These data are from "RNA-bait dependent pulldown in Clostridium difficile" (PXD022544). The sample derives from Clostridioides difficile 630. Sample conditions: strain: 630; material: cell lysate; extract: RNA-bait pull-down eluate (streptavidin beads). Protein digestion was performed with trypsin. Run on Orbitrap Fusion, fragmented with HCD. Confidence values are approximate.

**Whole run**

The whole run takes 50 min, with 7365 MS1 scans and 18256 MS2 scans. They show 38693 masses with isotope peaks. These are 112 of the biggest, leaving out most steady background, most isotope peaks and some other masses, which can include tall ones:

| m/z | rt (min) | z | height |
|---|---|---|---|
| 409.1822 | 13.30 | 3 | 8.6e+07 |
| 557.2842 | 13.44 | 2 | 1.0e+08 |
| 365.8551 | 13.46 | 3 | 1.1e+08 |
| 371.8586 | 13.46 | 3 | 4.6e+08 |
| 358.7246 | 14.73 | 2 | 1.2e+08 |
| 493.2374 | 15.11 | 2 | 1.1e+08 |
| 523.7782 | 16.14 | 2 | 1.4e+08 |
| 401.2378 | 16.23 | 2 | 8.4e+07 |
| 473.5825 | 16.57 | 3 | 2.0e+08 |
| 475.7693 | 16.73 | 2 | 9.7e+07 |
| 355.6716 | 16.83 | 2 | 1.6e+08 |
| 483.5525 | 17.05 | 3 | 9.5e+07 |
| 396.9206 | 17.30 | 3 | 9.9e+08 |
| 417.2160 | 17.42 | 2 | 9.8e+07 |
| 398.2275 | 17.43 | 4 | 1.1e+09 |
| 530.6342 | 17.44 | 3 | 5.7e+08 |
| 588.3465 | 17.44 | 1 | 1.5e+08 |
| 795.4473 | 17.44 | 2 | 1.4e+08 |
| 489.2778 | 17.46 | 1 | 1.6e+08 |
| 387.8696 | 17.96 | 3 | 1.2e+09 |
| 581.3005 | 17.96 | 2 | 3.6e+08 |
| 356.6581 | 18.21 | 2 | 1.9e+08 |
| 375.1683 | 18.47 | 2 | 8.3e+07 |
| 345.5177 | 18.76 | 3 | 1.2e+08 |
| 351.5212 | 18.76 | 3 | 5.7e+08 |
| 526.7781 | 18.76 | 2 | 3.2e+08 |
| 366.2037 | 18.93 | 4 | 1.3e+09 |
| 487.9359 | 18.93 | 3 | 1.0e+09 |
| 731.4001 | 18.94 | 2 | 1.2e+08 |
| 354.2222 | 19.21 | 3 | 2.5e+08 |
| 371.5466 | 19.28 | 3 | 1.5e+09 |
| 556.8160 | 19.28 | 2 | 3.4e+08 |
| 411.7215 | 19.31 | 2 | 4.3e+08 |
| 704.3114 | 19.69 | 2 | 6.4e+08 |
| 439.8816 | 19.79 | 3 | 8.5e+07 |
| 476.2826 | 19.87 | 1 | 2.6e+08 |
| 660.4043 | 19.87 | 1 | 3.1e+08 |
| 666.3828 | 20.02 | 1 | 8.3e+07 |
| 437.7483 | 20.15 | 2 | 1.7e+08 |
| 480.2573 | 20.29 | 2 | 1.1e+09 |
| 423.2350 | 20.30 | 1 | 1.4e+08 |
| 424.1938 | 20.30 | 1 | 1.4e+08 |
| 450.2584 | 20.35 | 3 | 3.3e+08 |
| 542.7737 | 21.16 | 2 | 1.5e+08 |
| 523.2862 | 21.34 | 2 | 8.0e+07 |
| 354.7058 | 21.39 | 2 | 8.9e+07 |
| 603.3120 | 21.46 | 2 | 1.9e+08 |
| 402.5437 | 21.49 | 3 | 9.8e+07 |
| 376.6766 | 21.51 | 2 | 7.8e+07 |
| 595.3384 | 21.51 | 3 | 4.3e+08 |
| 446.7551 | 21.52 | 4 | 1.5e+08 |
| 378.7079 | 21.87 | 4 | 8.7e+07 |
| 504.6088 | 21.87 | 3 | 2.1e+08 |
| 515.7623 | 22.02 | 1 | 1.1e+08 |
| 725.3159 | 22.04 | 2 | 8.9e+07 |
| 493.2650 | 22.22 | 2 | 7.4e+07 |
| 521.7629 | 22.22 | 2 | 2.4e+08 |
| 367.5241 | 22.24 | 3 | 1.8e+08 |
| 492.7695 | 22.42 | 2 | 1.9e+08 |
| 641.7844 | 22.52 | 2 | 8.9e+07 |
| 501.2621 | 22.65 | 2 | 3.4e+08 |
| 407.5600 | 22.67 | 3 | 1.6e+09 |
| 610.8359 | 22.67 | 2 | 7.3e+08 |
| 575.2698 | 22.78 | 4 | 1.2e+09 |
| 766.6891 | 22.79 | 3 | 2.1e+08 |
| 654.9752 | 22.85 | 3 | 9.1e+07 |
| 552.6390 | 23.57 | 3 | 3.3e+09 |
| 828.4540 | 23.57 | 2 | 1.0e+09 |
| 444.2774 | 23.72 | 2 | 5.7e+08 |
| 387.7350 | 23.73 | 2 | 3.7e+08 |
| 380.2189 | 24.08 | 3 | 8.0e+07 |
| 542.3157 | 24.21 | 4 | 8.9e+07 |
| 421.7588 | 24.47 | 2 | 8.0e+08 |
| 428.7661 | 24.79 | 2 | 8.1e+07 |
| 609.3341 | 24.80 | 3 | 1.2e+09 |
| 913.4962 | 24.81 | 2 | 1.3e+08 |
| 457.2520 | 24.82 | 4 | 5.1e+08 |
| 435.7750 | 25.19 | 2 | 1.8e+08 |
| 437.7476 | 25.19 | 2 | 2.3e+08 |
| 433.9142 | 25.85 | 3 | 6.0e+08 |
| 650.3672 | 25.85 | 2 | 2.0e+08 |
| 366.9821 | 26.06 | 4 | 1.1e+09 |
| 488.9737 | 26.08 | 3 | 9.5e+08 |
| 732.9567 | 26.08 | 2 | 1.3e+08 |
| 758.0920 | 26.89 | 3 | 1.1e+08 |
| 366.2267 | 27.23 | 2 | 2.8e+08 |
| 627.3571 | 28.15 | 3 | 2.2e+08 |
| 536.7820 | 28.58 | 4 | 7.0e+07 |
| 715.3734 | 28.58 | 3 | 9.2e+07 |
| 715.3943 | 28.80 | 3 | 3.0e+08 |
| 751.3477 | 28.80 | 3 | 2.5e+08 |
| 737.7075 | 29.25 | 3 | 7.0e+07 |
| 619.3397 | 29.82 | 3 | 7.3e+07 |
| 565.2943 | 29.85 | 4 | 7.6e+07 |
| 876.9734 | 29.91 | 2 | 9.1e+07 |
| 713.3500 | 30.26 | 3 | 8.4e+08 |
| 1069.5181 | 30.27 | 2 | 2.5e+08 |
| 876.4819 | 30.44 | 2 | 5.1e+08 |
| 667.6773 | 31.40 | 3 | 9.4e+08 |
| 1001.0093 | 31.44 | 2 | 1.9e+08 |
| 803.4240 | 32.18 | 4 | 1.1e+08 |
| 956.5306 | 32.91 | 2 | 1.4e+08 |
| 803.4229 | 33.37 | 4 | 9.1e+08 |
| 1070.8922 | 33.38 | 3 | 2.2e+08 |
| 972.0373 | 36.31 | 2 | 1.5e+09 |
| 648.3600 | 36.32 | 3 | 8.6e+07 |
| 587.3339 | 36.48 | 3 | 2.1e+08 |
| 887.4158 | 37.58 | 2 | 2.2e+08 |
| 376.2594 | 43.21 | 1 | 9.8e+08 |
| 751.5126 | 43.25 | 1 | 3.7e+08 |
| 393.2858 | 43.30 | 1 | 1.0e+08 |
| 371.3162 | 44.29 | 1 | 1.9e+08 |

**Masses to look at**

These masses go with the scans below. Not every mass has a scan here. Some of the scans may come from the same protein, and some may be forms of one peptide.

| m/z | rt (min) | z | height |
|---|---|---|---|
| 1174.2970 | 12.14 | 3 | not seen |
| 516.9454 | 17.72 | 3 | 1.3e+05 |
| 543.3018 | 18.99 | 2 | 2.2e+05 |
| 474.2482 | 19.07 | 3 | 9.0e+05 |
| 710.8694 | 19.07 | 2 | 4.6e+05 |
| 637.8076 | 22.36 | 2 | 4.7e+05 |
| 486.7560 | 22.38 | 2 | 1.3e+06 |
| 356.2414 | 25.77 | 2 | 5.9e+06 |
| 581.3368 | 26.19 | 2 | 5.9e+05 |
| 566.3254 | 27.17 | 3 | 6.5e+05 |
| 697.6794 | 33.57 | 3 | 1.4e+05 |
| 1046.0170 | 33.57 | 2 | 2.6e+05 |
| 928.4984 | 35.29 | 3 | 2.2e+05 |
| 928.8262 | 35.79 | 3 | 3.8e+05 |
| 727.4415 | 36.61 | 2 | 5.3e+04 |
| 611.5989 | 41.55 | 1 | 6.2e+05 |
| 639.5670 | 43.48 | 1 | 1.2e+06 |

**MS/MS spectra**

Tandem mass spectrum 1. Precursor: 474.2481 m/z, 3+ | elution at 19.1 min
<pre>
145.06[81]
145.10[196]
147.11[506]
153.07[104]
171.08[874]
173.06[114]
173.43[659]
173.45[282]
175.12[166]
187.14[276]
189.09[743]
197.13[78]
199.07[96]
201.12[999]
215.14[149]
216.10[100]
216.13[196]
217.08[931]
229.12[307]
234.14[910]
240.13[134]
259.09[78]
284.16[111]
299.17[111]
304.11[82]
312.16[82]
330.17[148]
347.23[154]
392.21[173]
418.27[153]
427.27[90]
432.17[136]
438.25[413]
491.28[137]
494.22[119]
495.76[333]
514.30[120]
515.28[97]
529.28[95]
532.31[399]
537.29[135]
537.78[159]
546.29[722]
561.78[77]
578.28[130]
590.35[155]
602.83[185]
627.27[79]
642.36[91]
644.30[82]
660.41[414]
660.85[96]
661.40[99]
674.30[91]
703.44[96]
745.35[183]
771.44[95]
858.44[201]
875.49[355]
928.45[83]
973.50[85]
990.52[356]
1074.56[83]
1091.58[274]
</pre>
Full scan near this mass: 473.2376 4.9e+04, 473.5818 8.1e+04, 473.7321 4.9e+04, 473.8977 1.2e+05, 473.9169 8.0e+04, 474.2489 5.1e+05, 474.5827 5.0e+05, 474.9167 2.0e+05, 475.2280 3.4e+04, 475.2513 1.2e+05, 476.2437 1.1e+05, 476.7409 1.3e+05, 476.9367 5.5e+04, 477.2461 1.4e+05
Interpreted peaks: y1 +K 147.11, y2 +S 234.14, y3 +L 347.23, y4 +A 418.27, y5 +N 532.31, y6 +K 660.41, y8 +SQ 875.49, y8(2+) 438.25, y9 +D 990.52, y9(2+) 495.76, y10 +T 1091.58, y10(2+) 546.29, y11(2+) +I 602.83, b2 +TD 217.08, b3 +I 330.17, y2-H2O 216.13, y4-NH3(2+) 201.12, y5-H2O 514.30, y5-NH3 515.28, y7-NH3 771.44, y9-NH3 973.50, y10-H2O(2+) 537.29, y10-NH3(2+) 537.78, b2-H2O 199.07, b3-H2O 312.16, a2 189.09, int. IT-CO 187.14, int. IT-H2O 197.13, int. IT 215.14, int. SQ 216.10, int. DI 229.12, int. NAL 299.17, int. TDS 304.11, int. KNAL 427.27, int. TDSQ 432.17
Proposed sequence: TDITDSQKNALSK (99%)
From: Cell wall binding protein cwp2 (cwp2, Q183M5)

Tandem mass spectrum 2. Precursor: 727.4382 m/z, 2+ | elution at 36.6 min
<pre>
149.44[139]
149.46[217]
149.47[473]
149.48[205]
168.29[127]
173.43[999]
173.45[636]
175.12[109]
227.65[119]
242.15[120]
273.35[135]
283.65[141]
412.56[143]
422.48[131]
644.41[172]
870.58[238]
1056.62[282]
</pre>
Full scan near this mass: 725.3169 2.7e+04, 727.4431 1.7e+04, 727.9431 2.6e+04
Interpreted peaks: y1 +R 175.12, y6 644.41, y8 +II 870.58, y10 +AD 1056.62
Proposed sequence: GVLQADIILVGISR (90%)
From: Putative pyruvate, phosphate dikinase regulatory protein (CD630_24110, Q181Z6)

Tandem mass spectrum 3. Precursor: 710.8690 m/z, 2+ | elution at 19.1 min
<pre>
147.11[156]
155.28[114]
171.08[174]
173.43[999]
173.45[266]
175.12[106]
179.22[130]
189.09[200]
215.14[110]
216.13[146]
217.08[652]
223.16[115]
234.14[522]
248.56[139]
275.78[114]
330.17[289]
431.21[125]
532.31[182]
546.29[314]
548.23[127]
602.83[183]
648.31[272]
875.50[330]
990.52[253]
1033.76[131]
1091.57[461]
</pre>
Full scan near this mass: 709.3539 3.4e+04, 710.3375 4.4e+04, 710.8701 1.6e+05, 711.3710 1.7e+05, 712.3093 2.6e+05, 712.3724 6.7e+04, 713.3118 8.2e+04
The same neutral mass as scan 1, in a different charge state and at about the same time. Recurring here: that scan's y1, y2, y5, y8, y9, y10, y10(2+) and y11(2+).
Interpreted peaks: y1 +K 147.11, y2 +S 234.14, y5 +NAL 532.31, y8 +SQK 875.50, y9 +D 990.52, y10 +T 1091.57, y10(2+) 546.29, y11(2+) +I 602.83, b2 +TD 217.08, b3 +I 330.17, b4 +T 431.21, y2-H2O 216.13, a2 189.09, int. IT 215.14
Proposed sequence: TDITDSQKNALSK (99%)
From: Cell wall binding protein cwp2 (cwp2, Q183M5)

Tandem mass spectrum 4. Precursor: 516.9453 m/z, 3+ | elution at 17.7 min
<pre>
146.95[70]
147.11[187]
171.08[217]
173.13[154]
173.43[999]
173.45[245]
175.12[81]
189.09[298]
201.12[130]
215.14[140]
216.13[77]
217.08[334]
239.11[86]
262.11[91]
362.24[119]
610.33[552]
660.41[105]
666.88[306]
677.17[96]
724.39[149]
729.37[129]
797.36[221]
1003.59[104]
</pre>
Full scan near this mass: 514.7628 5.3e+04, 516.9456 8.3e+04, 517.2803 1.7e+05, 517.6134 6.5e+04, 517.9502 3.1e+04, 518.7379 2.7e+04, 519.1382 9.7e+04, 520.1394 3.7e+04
Compared with scan 3, the neutral mass is about 128.09 Da heavier. The peaks in common include scan 3's b2 and y1. Shifted by that mass, divided by the ion's charge: scan 3's y2 to 362.24 (y3 here), y8 to 1003.59 (y9 here), y10(2+) to 610.33 (y11(2+) here), y11(2+) to 666.88 (y12(2+) here).
Interpreted peaks: y1 +K 147.11, y3 +SK 362.24, y9 1003.59, y11(2+) +TD 610.33, y12(2+) +I 666.88, y13(2+) +D 724.39, b2 +TD 217.08, a2 189.09, int. LS-CO 173.13, int. LS 201.12, int. IT 215.14
Proposed sequence: TDITDSQKNALSKK (99%)
From: Cell wall binding protein cwp2 (cwp2, Q183M5)

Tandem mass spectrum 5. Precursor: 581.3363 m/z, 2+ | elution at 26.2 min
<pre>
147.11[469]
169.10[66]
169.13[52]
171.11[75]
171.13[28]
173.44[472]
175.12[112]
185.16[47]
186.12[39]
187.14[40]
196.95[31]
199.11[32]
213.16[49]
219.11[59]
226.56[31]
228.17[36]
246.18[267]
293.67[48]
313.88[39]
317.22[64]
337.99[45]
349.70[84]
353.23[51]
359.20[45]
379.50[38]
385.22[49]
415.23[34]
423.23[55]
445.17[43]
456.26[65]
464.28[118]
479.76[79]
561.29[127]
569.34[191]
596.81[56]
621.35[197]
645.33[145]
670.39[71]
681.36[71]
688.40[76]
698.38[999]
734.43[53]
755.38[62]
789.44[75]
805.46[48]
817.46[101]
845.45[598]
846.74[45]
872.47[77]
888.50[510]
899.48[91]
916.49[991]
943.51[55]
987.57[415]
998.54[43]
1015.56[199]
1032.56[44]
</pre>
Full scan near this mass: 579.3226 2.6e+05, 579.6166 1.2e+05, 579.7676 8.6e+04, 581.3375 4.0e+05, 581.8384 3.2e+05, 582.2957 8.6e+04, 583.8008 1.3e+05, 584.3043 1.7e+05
Interpreted peaks: y1 +K 147.11, y2 +V 246.18, y3 +A 317.22, y4 +F 464.28, b3 +RVE 385.22, b4 +A 456.26, b5 +I 569.34, b6 +E 698.38, b6(2+) 349.70, b7 +F 845.45, b7(2+) 423.23, b8 +A 916.49, b9 +V 1015.56, y2-H2O 228.17, y6-H2O 688.40, b6-NH3 681.36, b9-NH3 998.54, a6 670.39, a7 817.46, a8 888.50, int. AV 171.11, int. FA 219.11
Proposed sequence: RVEAIEFAVK (99%)
From: Putative pyruvate, phosphate dikinase regulatory protein (CD630_24110, Q181Z6)

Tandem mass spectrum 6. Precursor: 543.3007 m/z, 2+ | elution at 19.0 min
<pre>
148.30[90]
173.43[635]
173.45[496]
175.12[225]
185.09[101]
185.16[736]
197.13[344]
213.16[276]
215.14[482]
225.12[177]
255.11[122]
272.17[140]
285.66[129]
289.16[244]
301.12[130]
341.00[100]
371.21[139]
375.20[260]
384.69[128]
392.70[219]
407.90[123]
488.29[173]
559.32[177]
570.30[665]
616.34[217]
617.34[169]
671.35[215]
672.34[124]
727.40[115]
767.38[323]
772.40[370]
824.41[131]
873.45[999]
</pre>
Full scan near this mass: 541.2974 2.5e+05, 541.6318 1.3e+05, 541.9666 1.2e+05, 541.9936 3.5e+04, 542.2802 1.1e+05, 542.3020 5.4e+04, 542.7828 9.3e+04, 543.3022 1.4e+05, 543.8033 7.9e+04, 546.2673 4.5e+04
Interpreted peaks: y1 +R 175.12, y2 +P 272.17, y5 +PSN 570.30, y5(2+) 285.66, y6 +T 671.35, y7 +T 772.40, y8 +T 873.45, b2 +VI 213.16, a2 185.16, int. PS 185.09, int. IT-H2O 197.13, int. IT 215.14
Proposed sequence: VITTTPSNPR (99%)
From: Dihydrofolate synthase/folylpolyglutamate synthase (folC, Q17ZZ4)

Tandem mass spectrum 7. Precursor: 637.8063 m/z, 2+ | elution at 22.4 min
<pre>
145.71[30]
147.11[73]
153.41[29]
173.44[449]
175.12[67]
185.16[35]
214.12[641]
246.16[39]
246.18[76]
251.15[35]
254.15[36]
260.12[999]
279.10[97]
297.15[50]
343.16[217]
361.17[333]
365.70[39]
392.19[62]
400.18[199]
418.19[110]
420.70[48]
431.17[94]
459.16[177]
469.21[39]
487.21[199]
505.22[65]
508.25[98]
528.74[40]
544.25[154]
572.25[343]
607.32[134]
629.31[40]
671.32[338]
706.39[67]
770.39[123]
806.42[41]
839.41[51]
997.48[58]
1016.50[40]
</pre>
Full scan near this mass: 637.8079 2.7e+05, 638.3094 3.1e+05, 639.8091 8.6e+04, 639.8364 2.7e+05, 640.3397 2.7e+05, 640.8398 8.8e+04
Interpreted peaks: none
Proposed sequence: no confident match

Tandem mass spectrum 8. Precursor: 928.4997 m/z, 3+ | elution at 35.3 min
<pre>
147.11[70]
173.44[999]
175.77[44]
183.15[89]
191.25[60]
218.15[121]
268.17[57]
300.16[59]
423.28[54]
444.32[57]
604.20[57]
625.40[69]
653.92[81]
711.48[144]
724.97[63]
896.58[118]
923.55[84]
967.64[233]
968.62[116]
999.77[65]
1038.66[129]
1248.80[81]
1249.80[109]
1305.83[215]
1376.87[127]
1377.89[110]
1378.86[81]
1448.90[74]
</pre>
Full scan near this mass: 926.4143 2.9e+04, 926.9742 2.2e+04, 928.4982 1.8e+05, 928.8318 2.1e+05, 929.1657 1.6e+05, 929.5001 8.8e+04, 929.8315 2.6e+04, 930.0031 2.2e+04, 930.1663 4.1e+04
Interpreted peaks: y1 +K 147.11, y2 +A 218.15, y4 +LL 444.32, y7 +GPI 711.48, y9 +GK 896.58, y10 +A 967.64, y11 +A 1038.66, y13 +PL 1248.80, y14 +G 1305.83, y15 +A 1376.87, y20(2+) 923.55, b6-NH3 604.20, int. GPL 268.17
Proposed sequence: DGYGNNGM(ox)LVDALAAGPLAAGKGPILLAK (90%)
From: Cell wall binding protein cwp2 (cwp2, Q183M5)

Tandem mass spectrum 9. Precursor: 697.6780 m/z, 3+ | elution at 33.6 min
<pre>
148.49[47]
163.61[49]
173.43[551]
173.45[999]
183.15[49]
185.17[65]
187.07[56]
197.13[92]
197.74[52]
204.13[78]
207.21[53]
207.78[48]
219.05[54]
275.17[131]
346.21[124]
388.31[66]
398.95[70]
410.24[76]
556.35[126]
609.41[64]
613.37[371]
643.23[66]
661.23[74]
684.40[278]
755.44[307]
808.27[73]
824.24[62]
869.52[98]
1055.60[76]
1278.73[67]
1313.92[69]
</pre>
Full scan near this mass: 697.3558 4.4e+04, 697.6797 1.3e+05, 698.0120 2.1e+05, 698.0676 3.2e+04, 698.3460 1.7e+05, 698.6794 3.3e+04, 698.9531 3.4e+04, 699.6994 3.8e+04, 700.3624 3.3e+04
Against scan 8, this peptide measures about 692.47 Da lighter. Moved by the same mass: scan 8's y10 to 275.17 (y3 here), y13 to 556.35 (y6 here), y14 to 613.37 (y7 here), y15 to 684.40 (y8 here).
Interpreted peaks: y2 +GK 204.13, y3 +A 275.17, y4 +A 346.21, y6 +PL 556.35, y7 +G 613.37, y8 +A 684.40, y9 +A 755.44, b7-NH3 661.23, int. PLAAG 410.24
Proposed sequence: DGYGNNGM(ox)LVDALAAGPLAAGK (90%)
From: Cell wall binding protein cwp2 (cwp2, Q183M5)

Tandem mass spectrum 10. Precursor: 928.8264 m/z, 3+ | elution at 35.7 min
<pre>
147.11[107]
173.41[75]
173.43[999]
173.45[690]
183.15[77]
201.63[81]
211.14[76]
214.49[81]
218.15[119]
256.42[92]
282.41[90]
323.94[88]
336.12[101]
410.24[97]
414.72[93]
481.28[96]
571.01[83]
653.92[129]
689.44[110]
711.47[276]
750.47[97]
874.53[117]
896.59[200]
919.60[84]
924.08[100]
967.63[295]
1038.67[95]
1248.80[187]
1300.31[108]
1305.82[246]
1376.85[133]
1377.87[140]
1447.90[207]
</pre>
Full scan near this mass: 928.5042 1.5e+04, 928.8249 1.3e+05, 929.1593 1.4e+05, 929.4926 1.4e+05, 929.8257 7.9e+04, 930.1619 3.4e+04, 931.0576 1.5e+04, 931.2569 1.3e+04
Compared with scan 8, this peptide measures about 0.98 Da heavier. The peaks in common include that scan's y2, y7, y9, y10, y11, y13, y14 and y15.
Interpreted peaks: y1 +K 147.11, y2 +A 218.15, y7 711.47, y9 +GK 896.59, y10 +A 967.63, y11 +A 1038.67, y13 +PL 1248.80, y14 +G 1305.82, y15 +A 1376.85, y16 +A 1447.90, b3 +DGY 336.12, int. PLAAG 410.24
Proposed sequence: DGYGNN(deam)GM(ox)LVDALAAGPLAAGKGPILLAK (75%) or DGYGN(deam)NGM(ox)LVDALAAGPLAAGKGPILLAK (15%)
From: Cell wall binding protein cwp2 (cwp2, Q183M5)

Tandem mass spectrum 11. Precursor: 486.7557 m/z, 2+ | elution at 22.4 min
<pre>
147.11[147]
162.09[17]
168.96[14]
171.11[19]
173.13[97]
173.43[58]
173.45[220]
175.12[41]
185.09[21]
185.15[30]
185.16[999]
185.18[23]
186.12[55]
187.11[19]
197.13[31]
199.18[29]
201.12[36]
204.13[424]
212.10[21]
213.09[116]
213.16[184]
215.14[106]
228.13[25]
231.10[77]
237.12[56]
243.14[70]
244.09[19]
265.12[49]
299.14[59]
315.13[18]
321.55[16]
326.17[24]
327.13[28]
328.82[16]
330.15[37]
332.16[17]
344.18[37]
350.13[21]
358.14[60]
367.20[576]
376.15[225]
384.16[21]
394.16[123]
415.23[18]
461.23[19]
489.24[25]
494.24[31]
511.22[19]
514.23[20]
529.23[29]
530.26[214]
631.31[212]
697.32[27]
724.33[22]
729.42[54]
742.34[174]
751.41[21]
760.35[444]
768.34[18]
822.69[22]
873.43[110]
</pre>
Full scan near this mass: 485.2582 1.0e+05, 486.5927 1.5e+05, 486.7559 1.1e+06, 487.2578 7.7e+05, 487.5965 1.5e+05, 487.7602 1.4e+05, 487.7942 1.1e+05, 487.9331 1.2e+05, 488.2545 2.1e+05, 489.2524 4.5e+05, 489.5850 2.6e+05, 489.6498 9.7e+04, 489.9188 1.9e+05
Interpreted peaks: y1 +K 147.11, y2 +G 204.13, y3 +Y 367.20, y4 +Y 530.26, y5 +T 631.31, y6 +E 760.35, y7 +I 873.43, b2 +VI 213.16, y2-H2O 186.12, y2-NH3 187.11, y6-H2O 742.34, a2 185.16, int. ET-H2O 213.09, int. IE-CO 215.14, int. ET 231.10, int. TY-CO 237.12, int. IE 243.14, int. TY 265.12, int. YY-CO 299.14, int. IET-H2O 326.17, int. YY 327.13, int. IET 344.18, int. ETY-H2O 376.15, int. YYG 384.16, int. ETY 394.16
Proposed sequence: VIETYYGK (99%)
From: Cell wall binding protein cwp2 (cwp2, Q183M5)

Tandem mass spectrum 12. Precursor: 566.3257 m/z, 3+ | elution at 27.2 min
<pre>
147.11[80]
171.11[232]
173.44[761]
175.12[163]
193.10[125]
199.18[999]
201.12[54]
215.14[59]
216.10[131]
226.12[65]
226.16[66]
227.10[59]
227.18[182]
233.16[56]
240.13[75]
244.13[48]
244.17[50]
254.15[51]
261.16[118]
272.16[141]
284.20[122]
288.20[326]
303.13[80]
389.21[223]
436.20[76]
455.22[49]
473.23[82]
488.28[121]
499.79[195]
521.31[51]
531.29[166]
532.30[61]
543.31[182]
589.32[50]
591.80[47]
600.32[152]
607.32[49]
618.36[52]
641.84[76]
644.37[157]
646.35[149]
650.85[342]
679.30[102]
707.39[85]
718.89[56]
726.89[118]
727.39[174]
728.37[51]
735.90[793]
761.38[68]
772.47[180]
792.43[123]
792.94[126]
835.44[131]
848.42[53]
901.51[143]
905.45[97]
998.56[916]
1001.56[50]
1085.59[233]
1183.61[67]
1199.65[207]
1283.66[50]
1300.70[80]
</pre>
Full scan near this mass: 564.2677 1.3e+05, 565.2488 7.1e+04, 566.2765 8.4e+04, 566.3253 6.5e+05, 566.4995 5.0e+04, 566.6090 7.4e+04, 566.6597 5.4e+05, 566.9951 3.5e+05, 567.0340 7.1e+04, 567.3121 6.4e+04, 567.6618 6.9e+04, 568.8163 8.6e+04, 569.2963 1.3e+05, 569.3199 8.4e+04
Interpreted peaks: y1 +R 175.12, y2 +I 288.20, y4 +NE 531.29, y5 +L 644.37, y6 +K 772.47, y7 +E 901.51, y8 +P 998.56, y8(2+) 499.79, y9 +S 1085.59, y9(2+) 543.31, y10 +N 1199.65, y10(2+) 600.32, y11 +T 1300.70, y11(2+) 650.85, y12(2+) +L 707.39, y13(2+) +G 735.90, y14(2+) +I 792.43, b2 +II 227.18, b3 +G 284.20, y10-NH3(2+) 591.80, y11-NH3 1283.66, y11-H2O(2+) 641.84, y13-H2O(2+) 726.89, y13-NH3(2+) 727.39, a2 199.18, int. IG 171.11, int. LT 215.14, int. TN 216.10, int. PE 227.10, int. GLT-H2O 254.15, int. GLT 272.16, int. TNS 303.13
Proposed sequence: IIGLTNSPEKLNEIR (99%)
From: Putative pyruvate, phosphate dikinase regulatory protein (CD630_24110, Q181Z6)

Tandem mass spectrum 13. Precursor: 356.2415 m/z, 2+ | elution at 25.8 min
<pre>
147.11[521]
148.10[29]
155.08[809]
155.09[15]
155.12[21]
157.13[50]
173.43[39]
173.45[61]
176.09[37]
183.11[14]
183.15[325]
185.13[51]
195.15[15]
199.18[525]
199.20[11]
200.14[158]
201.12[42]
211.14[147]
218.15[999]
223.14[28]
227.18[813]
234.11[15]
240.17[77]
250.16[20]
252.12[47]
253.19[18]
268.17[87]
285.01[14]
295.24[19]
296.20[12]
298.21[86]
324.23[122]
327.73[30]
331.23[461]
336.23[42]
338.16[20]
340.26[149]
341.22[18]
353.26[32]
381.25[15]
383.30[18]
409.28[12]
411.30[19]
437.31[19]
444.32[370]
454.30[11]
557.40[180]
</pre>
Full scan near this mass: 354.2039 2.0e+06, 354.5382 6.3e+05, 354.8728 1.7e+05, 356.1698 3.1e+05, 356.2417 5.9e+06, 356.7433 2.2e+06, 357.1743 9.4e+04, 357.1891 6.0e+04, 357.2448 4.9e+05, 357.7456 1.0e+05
Relative to scan 8, the neutral mass is about 2072.01 Da lighter. Recurring here: scan 8's y1, y2 and y4.
Interpreted peaks: y1 +K 147.11, y2 +A 218.15, y3 +L 331.23, y4 +L 444.32, y5 +I 557.40, y6(2+) +P 327.73, b2 +GP 155.08, b3 +I 268.17, b4 +L 381.25, y2-H2O 200.14, y2-NH3 201.12, b3-H2O 250.16, a3 240.17, a4 353.26, int. LA-CO 157.13, int. PI-CO 183.15, int. LA 185.13, int. IL-CO 199.18, int. PI 211.14, int. IL 227.18, int. LLA 298.21, int. PIL 324.23, int. ILL 340.26, int. ILLA 411.30, int. PILL 437.31
Proposed sequence: GPILLAK (99%)
From: Cell wall binding protein cwp2 (cwp2, Q183M5)

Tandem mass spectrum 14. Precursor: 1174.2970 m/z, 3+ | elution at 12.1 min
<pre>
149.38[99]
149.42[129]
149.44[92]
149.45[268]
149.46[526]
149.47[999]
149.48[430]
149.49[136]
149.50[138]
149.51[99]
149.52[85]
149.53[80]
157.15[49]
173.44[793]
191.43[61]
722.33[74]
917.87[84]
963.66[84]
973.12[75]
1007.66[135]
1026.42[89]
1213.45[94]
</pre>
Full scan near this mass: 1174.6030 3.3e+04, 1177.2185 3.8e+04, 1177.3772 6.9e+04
Interpreted peaks: none
Proposed sequence: unidentified

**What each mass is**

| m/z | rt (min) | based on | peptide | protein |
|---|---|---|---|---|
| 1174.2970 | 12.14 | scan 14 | no label | - |
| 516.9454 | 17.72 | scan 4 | TDITDSQKNALSKK | cwp2 |
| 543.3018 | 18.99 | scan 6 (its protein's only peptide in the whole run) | VITTTPSNPR | folC (rests on one peptide) |
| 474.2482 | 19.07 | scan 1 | TDITDSQKNALSK | cwp2 |
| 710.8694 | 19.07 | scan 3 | TDITDSQKNALSK | cwp2 |
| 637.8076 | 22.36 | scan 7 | no label | - |
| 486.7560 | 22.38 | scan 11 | VIETYYGK | cwp2 |
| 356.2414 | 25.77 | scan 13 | GPILLAK | cwp2 |
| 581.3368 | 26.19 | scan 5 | RVEAIEFAVK | CD630_24110 |
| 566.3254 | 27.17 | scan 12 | IIGLTNSPEKLNEIR | CD630_24110 |
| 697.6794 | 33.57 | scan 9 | DGYGNNGM(ox)LVDALAAGPLAAGK | cwp2 |
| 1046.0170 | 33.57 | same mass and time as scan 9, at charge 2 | DGYGNNGM(ox)LVDALAAGPLAAGK | cwp2 |
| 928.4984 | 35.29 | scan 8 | DGYGNNGM(ox)LVDALAAGPLAAGKGPILLAK | cwp2 |
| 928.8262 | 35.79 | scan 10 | DGYGNN(deam)GM(ox)LVDALAAGPLAAGKGPILLAK (uncertain) | cwp2 |
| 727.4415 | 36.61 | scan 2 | GVLQADIILVGISR | CD630_24110 |
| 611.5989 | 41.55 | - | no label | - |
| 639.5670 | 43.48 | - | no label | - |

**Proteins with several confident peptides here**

- Scans 1, 3, 4, 8, 9, 10, 11 and 13: 6 peptides of Cell wall binding protein cwp2 (cwp2, Q183M5). These scans cover residues 537-544 and 553-595 of its 623 residues.
- Scans 2, 5 and 12: 3 peptides of Putative pyruvate, phosphate dikinase regulatory protein (CD630_24110, Q181Z6). These scans cover residues 124-133, 142-155 and 195-209 of its 280 residues.